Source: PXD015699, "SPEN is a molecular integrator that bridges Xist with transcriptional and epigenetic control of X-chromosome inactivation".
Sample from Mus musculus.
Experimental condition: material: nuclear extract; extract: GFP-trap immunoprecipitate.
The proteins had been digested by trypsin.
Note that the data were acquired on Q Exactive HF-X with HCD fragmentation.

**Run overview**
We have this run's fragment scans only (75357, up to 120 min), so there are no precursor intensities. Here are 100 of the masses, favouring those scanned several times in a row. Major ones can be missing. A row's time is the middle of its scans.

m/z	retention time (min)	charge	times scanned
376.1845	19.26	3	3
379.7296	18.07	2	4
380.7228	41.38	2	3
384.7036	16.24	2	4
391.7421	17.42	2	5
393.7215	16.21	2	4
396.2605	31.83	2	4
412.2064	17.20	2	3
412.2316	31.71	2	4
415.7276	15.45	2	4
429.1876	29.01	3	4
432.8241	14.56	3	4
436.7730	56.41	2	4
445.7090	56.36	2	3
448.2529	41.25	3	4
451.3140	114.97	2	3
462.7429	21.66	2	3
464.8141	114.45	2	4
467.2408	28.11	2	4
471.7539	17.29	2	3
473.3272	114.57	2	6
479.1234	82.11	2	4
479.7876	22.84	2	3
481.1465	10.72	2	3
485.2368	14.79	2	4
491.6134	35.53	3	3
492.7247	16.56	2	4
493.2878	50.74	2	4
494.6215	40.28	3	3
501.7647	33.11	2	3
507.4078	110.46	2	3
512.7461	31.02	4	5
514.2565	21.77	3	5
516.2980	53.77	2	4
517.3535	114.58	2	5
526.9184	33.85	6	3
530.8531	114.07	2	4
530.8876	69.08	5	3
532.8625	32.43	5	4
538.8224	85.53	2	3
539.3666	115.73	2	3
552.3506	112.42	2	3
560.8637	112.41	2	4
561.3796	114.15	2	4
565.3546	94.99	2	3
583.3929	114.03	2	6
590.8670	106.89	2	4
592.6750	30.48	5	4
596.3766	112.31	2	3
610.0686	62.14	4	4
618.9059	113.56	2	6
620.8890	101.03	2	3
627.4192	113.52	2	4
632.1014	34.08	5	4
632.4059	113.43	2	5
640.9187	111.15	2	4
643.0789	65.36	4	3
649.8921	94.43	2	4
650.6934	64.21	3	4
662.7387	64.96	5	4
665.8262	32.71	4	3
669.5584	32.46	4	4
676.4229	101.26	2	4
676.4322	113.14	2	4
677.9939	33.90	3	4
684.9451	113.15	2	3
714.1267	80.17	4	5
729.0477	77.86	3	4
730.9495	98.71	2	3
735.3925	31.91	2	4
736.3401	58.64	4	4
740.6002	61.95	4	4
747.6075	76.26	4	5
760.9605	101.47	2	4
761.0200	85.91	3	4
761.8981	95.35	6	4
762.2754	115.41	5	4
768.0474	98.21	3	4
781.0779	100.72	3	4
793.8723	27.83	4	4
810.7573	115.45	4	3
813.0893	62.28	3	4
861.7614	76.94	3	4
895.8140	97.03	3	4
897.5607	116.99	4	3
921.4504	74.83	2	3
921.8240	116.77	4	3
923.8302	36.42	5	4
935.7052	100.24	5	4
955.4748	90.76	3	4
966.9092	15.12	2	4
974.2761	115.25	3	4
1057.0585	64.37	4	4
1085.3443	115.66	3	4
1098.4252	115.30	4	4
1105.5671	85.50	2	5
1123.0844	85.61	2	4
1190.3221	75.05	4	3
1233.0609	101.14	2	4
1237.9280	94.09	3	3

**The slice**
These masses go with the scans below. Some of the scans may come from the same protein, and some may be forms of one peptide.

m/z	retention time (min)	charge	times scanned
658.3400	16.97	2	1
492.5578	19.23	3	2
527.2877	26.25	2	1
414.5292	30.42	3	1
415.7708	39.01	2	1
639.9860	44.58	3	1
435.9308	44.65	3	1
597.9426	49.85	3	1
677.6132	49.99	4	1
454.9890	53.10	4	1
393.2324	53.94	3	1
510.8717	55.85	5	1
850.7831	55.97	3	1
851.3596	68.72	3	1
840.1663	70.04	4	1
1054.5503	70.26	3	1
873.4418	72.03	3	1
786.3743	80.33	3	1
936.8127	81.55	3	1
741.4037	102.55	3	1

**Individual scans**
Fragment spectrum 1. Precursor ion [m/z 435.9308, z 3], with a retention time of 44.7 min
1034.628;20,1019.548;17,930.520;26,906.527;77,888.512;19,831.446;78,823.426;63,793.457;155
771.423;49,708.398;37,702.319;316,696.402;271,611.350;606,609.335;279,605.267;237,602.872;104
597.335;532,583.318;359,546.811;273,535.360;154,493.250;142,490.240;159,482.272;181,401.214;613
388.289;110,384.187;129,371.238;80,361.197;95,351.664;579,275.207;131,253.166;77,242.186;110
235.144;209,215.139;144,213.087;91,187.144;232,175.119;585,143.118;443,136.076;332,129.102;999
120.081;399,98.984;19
Hits:
1. TGLKELEFLKK, probability 0.90
From: Serine/threonine-protein kinase PRP4 homolog (Prp4k, Q61136)
Peaks accounted for:
275.207: y2+
388.289: y3+
535.360: y4+
906.527: y7+
1034.628: y8+
602.872: y10++
771.423: b7+
129.102: y1-H2O+
888.512: y7-H2O+
120.081: imm F

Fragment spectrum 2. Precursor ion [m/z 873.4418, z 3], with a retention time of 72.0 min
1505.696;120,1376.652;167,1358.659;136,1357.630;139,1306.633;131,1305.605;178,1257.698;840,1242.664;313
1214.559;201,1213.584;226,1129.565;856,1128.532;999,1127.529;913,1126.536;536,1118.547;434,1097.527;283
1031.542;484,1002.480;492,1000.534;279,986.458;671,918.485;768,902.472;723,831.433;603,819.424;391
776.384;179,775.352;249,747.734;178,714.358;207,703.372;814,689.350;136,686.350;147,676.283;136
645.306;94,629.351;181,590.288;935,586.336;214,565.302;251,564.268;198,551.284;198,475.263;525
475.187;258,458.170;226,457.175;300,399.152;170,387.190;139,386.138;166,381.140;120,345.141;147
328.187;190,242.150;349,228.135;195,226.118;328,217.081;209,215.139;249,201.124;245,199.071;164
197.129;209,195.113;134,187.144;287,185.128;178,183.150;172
Hits:
1. LAVSRTDGTVEIYNLSANYFQEK, probability 0.90
From: U3 small nucleolar RNA-associated protein 4 homolog (Utp4, Q8R2N2)
Peaks accounted for:
551.284: y4+
714.358: y5+
986.458: y8+
1213.584: y10+
1376.652: y11+
185.128: b2+
1000.534: b10+
1129.565: b11+
565.302: b11++
1242.664: b12+
703.372: b13++
387.190: y3-NH3+
1358.659: y11-H2O+
Apparently also in the isolation window: LEKDVYAVLQLEAEEKEMQQSEAQIDTAQR/4 at m/z 873.93, with y4+ 475.263, y5+ 590.288, b7+ 819.424, y7+ 831.433, y8+ 902.472, y10+ 1118.547, y13+ 1505.696

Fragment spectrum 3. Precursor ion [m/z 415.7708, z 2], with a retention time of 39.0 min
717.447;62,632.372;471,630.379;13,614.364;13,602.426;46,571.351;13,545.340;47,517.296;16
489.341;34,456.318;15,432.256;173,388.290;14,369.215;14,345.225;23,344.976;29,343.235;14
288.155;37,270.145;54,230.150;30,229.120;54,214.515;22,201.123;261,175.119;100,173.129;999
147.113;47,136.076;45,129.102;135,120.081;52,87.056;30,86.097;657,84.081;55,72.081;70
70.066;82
Hits:
1. LDLTKLK, probability 0.99
From: Nucleolar RNA helicase 2 (Ddx21, Q9JIK5)
Peaks accounted for:
147.113: y1+
388.290: y3+
489.341: y4+
602.426: y5+
717.447: y6+
229.120: b2+
571.351: b5+
129.102: y1-H2O+
201.123: a2+
343.235: int(LTK)
456.318: int(LTKL)
84.081: imm K-NH3
86.097: imm L/I

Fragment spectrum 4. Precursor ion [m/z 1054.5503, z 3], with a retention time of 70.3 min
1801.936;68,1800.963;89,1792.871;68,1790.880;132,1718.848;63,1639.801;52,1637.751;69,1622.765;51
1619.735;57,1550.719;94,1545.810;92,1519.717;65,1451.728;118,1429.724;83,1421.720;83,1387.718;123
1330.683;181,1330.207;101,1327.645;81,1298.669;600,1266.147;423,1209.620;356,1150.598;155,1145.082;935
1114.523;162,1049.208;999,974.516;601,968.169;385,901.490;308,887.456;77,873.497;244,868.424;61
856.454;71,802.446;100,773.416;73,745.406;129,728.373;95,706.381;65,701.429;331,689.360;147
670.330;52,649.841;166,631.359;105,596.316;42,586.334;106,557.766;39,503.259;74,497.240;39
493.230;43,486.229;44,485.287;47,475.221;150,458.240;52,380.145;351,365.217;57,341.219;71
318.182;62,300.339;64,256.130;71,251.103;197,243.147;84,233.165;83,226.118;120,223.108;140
Hits:
1. IFGANKNKPEDYQGGRTGEAIVDAALSALR, probability 0.60
From: Protein disulfide-isomerase A6 (Pdia6, Q922R8), if the peptide is right
Peaks accounted for:
701.429: y7+
974.516: y19++
1145.082: y22++
1266.147: y24++
1330.207: y25++
318.182: b3+
503.259: b5+
631.359: b6+
745.406: b7+
873.497: b8+
243.147: b2-H2O+
486.229: b5-NH3+
728.373: b7-NH3+
856.454: b8-NH3+
233.165: a2+
485.287: int(NKNK)

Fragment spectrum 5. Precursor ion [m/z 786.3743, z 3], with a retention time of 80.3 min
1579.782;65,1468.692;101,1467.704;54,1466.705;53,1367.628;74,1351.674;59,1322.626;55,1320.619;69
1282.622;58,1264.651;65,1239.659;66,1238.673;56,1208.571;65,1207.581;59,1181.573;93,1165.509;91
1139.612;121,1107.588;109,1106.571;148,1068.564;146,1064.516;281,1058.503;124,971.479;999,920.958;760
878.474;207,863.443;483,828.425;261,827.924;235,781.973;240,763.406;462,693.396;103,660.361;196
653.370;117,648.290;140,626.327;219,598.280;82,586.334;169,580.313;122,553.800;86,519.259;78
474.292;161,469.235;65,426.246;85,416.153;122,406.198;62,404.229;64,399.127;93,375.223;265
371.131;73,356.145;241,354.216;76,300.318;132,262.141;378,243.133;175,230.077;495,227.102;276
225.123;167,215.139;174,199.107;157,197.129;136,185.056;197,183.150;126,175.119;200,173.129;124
Hits:
1. DNWTDAEGYYRVNIGEVLDK, probability 0.99
From: Serine/threonine-protein kinase PRP4 homolog (Prp4k, Q61136)
Peaks accounted for:
262.141: y2+
375.223: y3+
474.292: y4+
660.361: y6+
653.370: y11++
763.406: y13++
827.924: y14++
863.443: y15++
920.958: y16++
971.479: y17++
1064.516: y18++
230.077: b2+
416.153: b3+
399.127: b3-NH3+
828.425: y14++ M+1

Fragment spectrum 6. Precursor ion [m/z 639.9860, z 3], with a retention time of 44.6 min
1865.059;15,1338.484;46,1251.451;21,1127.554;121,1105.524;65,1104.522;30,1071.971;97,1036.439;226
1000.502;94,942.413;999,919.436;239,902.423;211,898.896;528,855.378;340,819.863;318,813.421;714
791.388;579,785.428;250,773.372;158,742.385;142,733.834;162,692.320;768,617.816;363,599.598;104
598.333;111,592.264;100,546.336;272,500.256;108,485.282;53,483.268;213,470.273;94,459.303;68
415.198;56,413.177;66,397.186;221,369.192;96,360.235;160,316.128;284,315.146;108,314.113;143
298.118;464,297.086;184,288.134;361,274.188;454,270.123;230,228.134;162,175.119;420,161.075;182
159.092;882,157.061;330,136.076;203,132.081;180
Hits:
1. REALQGSAWQVSSEDVR, probability 0.99
From: Ribosomal biogenesis protein LAS1L (Las1l, A2BE28)
Peaks accounted for:
175.119: y1+
274.188: y2+
692.320: y6+
791.388: y7+
919.436: y8+
1105.524: y9+
470.273: b4+
598.333: b5+
742.385: b7+
813.421: b8+
500.256: b9++
1127.554: b10+
773.372: y7-H2O+
902.423: y8-NH3+
785.428: a8+
159.092: imm W

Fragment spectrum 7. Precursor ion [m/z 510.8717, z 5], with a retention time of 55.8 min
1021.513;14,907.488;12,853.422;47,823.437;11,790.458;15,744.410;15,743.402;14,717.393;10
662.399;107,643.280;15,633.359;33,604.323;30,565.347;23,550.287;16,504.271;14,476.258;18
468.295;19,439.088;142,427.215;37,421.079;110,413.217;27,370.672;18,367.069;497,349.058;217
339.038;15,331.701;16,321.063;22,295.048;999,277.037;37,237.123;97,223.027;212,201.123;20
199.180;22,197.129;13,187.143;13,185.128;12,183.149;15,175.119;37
Hits:
1. TYPEERMPLPAPALGHQPPPVPR, probability 0.90
From: YLP motif-containing protein 1 (Ylpm1, D3YWX2)
Peaks accounted for:
175.119: y1+
468.295: y4+
565.347: y5+
662.399: y6+
331.701: y6++
790.458: y7+
633.359: y12++
237.123: a2+

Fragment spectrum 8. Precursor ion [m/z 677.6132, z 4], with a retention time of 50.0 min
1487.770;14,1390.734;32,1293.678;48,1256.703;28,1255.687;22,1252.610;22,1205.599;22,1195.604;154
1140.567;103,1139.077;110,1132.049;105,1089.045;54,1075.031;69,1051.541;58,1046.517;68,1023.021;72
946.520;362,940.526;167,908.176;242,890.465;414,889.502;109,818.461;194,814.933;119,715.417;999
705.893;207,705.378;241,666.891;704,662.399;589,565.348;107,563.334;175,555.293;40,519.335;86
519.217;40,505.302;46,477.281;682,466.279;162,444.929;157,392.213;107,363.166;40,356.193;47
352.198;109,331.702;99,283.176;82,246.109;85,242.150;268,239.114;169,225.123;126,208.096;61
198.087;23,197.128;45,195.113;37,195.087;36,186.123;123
Hits:
1. RTYPEERMPLPAPALGHQPPPVPR picked at isotope +1, probability 0.30
From: YLP motif-containing protein 1 (Ylpm1, D3YWX2), if the peptide is right
Peaks accounted for:
186.123: y3++
565.348: y5+
283.176: y5++
662.399: y6+
331.702: y6++
890.465: b16++
1023.021: b18++

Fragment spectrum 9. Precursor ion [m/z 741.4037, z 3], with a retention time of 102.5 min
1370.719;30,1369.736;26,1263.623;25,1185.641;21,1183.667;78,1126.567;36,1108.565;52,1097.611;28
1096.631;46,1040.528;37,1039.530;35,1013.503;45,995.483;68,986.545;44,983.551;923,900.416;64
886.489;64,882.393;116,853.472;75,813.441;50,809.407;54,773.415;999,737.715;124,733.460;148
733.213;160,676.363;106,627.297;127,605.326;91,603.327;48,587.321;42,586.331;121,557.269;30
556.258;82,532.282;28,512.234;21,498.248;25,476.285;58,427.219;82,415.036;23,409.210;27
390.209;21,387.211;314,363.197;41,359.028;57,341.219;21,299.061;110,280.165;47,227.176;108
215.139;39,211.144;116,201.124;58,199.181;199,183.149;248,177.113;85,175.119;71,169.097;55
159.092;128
Hits:
1. LLPSIEEAWSLPIPAELTSR, probability 0.99
From: Lysine-specific demethylase 6A (Kdm6a, O70546) (or a close relative)
Peaks accounted for:
175.119: y1+
363.197: y3+
476.285: y4+
605.326: y5+
676.363: y6+
773.415: y7+
387.211: y7++
886.489: y8+
983.551: y9+
1096.631: y10+
1183.667: y11+
1369.736: y12+
227.176: b2+
853.472: b8+
1039.530: b9+
1126.567: b10+
587.321: y5-H2O+
1108.565: b10-H2O+
199.181: a2+
169.097: int(PA)
183.149: int(LP-CO)
201.124: int(SI)
211.144: int(LP)
215.139: int(LT)
427.219: int(PSIE)
556.258: int(PSIEE)
627.297: int(PSIEEA)
159.092: imm W
1040.528: b9+ M+1

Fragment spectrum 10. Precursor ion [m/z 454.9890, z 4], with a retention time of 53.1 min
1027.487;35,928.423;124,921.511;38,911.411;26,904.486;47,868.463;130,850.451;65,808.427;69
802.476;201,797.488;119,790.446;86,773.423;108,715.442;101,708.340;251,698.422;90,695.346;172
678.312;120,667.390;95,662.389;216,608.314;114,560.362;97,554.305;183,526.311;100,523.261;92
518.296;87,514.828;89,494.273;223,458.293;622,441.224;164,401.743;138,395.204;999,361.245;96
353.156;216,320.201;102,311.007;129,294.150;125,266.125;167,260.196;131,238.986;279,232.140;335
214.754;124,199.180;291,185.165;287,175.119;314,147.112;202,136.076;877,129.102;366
Hits:
1. HQSLGGQYGVQGFPTIK, probability 0.99
From: Protein disulfide-isomerase A6 (Pdia6, Q922R8)
Peaks accounted for:
147.112: y1+
260.196: y2+
361.245: y3+
458.293: y4+
662.389: y6+
790.446: y7+
266.125: b2+
353.156: b3+
523.261: b5+
708.340: b7+
928.423: b9+
1027.487: b10+
129.102: y1-H2O+
773.423: y7-NH3+
911.411: b9-NH3+
136.076: imm Y
Apparently also in the isolation window: FGVHLISNVYGR/3 at m/z 454.58, with y1+ 175.119, y2+ 232.140, y3+ 395.204, b4+ 441.224, y4+ 494.273, b5+ 554.305, y5+ 608.314, b6+ 667.390, y6+ 695.346, y7+ 808.427, b8+ 868.463, y8+ 921.511

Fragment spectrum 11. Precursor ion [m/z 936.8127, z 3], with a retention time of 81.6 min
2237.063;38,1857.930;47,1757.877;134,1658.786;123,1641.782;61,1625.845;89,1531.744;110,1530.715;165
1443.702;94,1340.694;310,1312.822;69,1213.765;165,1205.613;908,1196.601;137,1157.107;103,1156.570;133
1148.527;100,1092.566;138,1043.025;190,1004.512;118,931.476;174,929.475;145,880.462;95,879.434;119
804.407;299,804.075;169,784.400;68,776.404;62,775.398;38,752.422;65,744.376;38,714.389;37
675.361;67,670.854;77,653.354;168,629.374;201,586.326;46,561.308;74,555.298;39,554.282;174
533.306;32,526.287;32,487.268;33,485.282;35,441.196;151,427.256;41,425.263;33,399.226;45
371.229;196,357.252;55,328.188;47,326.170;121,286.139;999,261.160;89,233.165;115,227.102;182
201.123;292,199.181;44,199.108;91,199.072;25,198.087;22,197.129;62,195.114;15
Hits:
1. GLDIPEVDLVVQSCPPKDVESYIHR, probability 0.99
From: Nucleolar RNA helicase 2 (Ddx21, Q9JIK5)
Peaks accounted for:
425.263: y3+
675.361: y5+
804.407: y6+
1340.694: y11+
670.854: y11++
1443.702: y12+
1530.715: y13+
1658.786: y14+
1757.877: y15+
879.434: y15++
1043.025: y18++
1092.566: y19++
1205.613: y21++
286.139: b3+
399.226: b4+
1641.782: y14-NH3+
1196.601: y21-H2O++
371.229: a4+
195.114: int(PP)
199.108: int(PE-CO)
227.102: int(PE)
326.170: int(DIP)
328.188: int(VDL)
427.256: int(VDLV)
441.196: int(PEVD)
554.282: int(PEVDL)
653.354: int(PEVDLV)

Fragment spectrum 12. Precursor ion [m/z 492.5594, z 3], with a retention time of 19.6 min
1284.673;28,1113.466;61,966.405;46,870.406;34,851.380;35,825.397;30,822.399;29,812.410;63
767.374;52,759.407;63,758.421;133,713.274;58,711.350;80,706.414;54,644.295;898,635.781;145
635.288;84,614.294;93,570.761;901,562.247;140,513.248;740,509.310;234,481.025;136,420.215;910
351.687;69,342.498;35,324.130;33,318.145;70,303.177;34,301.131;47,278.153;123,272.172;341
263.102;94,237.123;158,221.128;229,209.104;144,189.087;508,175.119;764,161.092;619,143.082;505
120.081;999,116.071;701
Hits:
1. STFDADHAGQRDR, probability 0.99
From: YLP motif-containing protein 1 (Ylpm1, D3YWX2)
Peaks accounted for:
175.119: y1+
351.687: y6++
420.215: y7++
513.248: y9++
570.761: y10++
644.295: y11++
189.087: b2+
822.399: y7-NH3+
562.247: y10-NH3++
635.288: y11-H2O++
635.781: y11-NH3++
318.145: b3-H2O+
161.092: a2+
209.104: int(HA)
263.102: int(FD)
324.130: int(ADH)
120.081: imm F

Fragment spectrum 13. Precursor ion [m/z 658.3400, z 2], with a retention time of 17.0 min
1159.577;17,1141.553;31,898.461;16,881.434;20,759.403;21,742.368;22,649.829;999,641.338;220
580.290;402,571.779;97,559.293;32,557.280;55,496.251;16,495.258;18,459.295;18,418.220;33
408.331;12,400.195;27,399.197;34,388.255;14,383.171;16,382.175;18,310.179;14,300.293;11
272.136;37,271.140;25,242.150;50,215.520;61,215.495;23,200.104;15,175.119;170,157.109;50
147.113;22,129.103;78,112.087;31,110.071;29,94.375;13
Hits:
1. NFRGQRPGGGNR, probability 0.90
From: Nucleolar RNA helicase 2 (Ddx21, Q9JIK5)
Peaks accounted for:
175.119: y1+
557.280: y6+
898.461: y9+
418.220: b3+
759.403: b6+
1141.553: b11+
157.109: y1-H2O+
272.136: y2-NH3+
881.434: y9-NH3+
742.368: b6-NH3+
649.829: precursor-NH3++
383.171: int(PGGGN)
112.087: imm R-NH3

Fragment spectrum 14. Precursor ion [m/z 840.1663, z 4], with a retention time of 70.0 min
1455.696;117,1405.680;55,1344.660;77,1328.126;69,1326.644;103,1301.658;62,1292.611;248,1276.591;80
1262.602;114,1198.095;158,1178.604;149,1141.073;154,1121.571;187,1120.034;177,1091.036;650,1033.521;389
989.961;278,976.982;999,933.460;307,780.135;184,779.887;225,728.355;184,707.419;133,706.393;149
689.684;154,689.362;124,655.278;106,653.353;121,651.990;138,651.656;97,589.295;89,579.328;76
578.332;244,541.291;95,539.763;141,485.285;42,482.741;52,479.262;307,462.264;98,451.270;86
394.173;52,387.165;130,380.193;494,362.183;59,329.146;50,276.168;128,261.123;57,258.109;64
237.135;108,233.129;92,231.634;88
Hits:
1. LEHVVQEENVDISEDGMKALVTLSSGDMRR, probability 0.90
From: Replication factor C subunit 5 (Rfc5, Q9D0F6)
Peaks accounted for:
462.264: y3+
231.634: y3++
1121.571: y10+
653.353: y12++
541.291: y15+++
933.460: y17++
976.982: y18++
651.656: y18+++
1033.521: y19++
689.362: y19+++
1091.036: y20++
1326.644: y24++
380.193: b3+
479.262: b4+
578.332: b5+
706.393: b6+
482.741: b8++
539.763: b9++
589.295: b10++
1292.611: b11+
1405.680: b12+
362.183: b3-H2O+
451.270: a4+
237.135: int(HV)
258.109: int(QE)
329.146: int(NVD)
651.990: y18+++ M+1

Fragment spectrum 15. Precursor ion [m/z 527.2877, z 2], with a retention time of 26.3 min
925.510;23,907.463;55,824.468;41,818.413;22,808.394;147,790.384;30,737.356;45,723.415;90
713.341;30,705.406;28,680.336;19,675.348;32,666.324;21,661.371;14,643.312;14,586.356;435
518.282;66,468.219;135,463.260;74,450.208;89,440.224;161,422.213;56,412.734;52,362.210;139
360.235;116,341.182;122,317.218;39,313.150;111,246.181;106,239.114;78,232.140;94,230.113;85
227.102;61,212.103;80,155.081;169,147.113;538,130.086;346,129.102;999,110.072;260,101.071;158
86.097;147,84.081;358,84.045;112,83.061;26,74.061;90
Hits:
1. [Acetyl]-PSAGERPAVK, probability 0.60
From: Nucleolar protein 6 (Nol6, Q8R5K4), if the peptide is right
Peaks accounted for:
147.113: y1+
246.181: y2+
317.218: y3+
227.102: b2+
737.356: b7+
808.394: b8+
907.463: b9+
129.102: y1-H2O+
130.086: y1-NH3+
790.384: b8-H2O+
518.282: precursor-H2O++
440.224: int(GERP)
84.045: imm E-H2O
84.081: imm K-NH3

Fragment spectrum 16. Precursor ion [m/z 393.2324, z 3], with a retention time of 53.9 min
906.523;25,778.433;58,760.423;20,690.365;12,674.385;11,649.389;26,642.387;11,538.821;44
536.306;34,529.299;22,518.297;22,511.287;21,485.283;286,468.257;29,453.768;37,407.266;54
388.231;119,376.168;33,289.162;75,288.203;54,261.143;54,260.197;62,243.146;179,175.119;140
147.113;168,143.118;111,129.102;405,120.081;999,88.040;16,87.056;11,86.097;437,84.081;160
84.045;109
Against scan 1, the neutral mass is about 128.10 Da lighter. Moved by the same mass: that scan's y2+ to 147.113 (y1+ here), y3+ to 260.197 (y2+ here), y4+ to 407.266 (y3+ here), y7+ to 778.433 (y6+ here), y8+ to 906.523 (y7+ here).
Hits:
1. TGLKELEFLK, probability 0.99
From: Serine/threonine-protein kinase PRP4 homolog (Prp4k, Q61136)
Peaks accounted for:
147.113: y1+
260.197: y2+
407.266: y3+
536.306: y4+
649.389: y5+
778.433: y6+
906.523: y7+
453.768: y7++
538.821: y9++
529.299: b5+
642.387: b6+
129.102: y1-H2O+
518.297: y4-H2O+
760.423: y6-H2O+
511.287: b5-H2O+
84.045: imm E-H2O
84.081: imm K-NH3
86.097: imm L/I
120.081: imm F

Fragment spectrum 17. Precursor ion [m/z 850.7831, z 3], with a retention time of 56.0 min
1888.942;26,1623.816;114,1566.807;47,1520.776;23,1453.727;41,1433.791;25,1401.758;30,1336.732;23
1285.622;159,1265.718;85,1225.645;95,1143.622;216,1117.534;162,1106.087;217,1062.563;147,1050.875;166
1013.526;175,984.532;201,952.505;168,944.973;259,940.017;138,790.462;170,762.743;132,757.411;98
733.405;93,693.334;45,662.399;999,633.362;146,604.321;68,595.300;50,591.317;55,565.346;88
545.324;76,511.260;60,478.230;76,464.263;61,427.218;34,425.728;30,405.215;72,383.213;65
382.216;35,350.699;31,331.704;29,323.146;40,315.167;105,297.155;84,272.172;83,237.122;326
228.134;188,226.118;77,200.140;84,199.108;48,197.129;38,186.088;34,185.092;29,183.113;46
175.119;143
Same neutral mass as scan 7, in a different charge state and at about the same time. Shared peaks include that scan's y1+, y5+, y6+, y6++, y7+ and y12++.
Hits:
1. TYPEERMPLPAPALGHQPPPVPR, probability 0.99
From: YLP motif-containing protein 1 (Ylpm1, D3YWX2)
Peaks accounted for:
175.119: y1+
272.172: y2+
565.346: y5+
662.399: y6+
331.704: y6++
790.462: y7+
464.263: y8++
984.532: y9+
1265.718: y12+
633.362: y12++
1336.732: y13+
1433.791: y14+
1143.622: y21++
762.743: y21+++
1117.534: b9+
1285.622: b11+
1453.727: b13+
1566.807: b14+
1623.816: b15+
1888.942: b17+
944.973: b17++
237.122: a2+
197.129: int(PV)
226.118: int(QP)
323.146: int(GHQ)
604.321: int(PALGHQ)

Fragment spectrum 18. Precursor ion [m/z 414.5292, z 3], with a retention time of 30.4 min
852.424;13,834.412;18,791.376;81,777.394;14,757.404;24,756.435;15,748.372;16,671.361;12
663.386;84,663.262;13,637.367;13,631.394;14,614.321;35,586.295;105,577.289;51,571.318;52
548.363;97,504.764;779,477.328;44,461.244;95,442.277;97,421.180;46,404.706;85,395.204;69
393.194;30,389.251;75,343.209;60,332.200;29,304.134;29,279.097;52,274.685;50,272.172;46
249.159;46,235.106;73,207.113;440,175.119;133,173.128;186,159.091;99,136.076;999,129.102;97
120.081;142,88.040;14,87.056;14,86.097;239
Hits:
1. M[Oxidation]AEHWEVAPR, probability 0.90
From: YLP motif-containing protein 1 (Ylpm1, D3YWX2)
Peaks accounted for:
175.119: y1+
272.172: y2+
343.209: y3+
442.277: y4+
571.318: y5+
757.404: y6+
393.194: precursor-CH4SO+++
159.091: imm W

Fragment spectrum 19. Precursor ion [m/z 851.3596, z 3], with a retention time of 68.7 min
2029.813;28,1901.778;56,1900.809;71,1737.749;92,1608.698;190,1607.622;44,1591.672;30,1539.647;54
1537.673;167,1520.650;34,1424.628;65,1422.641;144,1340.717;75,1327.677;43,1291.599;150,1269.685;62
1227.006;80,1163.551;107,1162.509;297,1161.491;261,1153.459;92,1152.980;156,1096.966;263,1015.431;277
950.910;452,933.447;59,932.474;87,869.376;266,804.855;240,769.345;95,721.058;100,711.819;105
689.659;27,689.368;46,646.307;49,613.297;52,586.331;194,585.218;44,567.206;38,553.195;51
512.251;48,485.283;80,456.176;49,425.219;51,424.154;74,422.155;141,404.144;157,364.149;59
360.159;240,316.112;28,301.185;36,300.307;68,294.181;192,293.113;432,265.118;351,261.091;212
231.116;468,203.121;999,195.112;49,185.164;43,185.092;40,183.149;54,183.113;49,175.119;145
Hits:
1. VMEYEYEADMEETYRTSMFK, probability 0.99
From: YLP motif-containing protein 1 (Ylpm1, D3YWX2)
Peaks accounted for:
294.181: y2+
425.219: y3+
512.251: y4+
613.297: y5+
932.474: y7+
1291.599: y10+
646.307: y10++
1422.641: y11+
711.819: y11++
1537.673: y12+
769.345: y12++
1608.698: y13+
804.855: y13++
1737.749: y14+
869.376: y14++
1900.809: y15+
950.910: y15++
1015.431: y16++
1096.966: y17++
1161.491: y18++
1227.006: y19++
231.116: b2+
360.159: b3+
1520.650: y12-NH3+
1591.672: y13-NH3+
1152.980: y18-NH3++
203.121: a2+
261.091: int(ME)
265.118: int(TY)
293.113: int(EY)
316.112: int(EAD)
364.149: int(YEA)
404.144: int(EYE-H2O)
422.155: int(EYE)
424.154: int(MEY)
456.176: int(YEY)
553.195: int(MEYE)
585.218: int(EYEY)

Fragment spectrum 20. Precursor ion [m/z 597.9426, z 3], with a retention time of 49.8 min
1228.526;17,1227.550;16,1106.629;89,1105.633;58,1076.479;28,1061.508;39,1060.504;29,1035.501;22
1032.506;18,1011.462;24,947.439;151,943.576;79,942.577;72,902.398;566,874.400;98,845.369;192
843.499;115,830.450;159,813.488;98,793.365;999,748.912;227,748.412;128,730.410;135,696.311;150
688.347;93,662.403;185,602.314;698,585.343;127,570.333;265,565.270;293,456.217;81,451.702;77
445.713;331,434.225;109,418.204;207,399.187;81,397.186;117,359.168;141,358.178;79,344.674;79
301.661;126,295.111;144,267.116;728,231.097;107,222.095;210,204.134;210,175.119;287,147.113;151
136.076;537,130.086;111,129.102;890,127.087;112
Hits:
1. SDRPPYEGPPMFGGER, probability 0.99
From: YLP motif-containing protein 1 (Ylpm1, D3YWX2)
Peaks accounted for:
175.119: y1+
418.204: y4+
565.270: y5+
696.311: y6+
793.365: y7+
397.186: y7++
445.713: y8++
947.439: y9+
1076.479: y10+
359.168: b3+
456.217: b4+
845.369: b7+
902.398: b8+
451.702: b8++
1227.550: b11+
874.400: a8+
358.178: int(PPY)
136.076: imm Y

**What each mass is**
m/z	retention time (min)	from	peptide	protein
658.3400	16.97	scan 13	NFRGQRPGGGNR	Ddx21
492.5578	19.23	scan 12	STFDADHAGQRDR	Ylpm1
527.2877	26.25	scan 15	[Acetyl]-PSAGERPAVK (uncertain)	Nol6, if the peptide is right
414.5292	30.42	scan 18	M[Oxidation]AEHWEVAPR	Ylpm1
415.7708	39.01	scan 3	LDLTKLK	Ddx21
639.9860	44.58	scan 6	REALQGSAWQVSSEDVR	Las1l
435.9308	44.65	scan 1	TGLKELEFLKK	Prp4k
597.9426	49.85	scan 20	SDRPPYEGPPMFGGER	Ylpm1
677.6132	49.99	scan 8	RTYPEERMPLPAPALGHQPPPVPR picked at isotope +1 (only a guess)	Ylpm1, if the peptide is right
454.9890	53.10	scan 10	HQSLGGQYGVQGFPTIK	Pdia6
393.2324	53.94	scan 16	TGLKELEFLK	Prp4k
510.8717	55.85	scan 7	TYPEERMPLPAPALGHQPPPVPR	Ylpm1
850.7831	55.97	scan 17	TYPEERMPLPAPALGHQPPPVPR	Ylpm1
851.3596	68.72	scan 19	VMEYEYEADMEETYRTSMFK	Ylpm1
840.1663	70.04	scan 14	LEHVVQEENVDISEDGMKALVTLSSGDMRR	Rfc5
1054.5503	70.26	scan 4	IFGANKNKPEDYQGGRTGEAIVDAALSALR (uncertain)	Pdia6, if the peptide is right
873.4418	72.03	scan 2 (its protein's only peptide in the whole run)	LAVSRTDGTVEIYNLSANYFQEK	Utp4 (rests on one peptide)
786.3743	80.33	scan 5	DNWTDAEGYYRVNIGEVLDK	Prp4k
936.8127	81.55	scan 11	GLDIPEVDLVVQSCPPKDVESYIHR	Ddx21
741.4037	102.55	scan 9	LLPSIEEAWSLPIPAELTSR	Kdm6a (or a close relative)

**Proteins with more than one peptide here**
- Scans 1, 5 and 16: 3 peptides of Serine/threonine-protein kinase PRP4 homolog (Prp4k, Q61136). These scans cover residues 666-685 and 728-738 of its 1007 residues.
- Scans 3, 11 and 13: 3 peptides of Nucleolar RNA helicase 2 (Ddx21, Q9JIK5). These scans cover residues 400-406, 572-596 and 828-839 of its 851 residues.
- Scans 7, 12, 17, 18, 19 and 20: 5 peptides of YLP motif-containing protein 1 (Ylpm1, D3YWX2). These scans cover residues 1668-1680, 1763-1778, 1780-1802, 1889-1908 and 1976-1985 of its 2139 residues. Scan 8 may belong here too.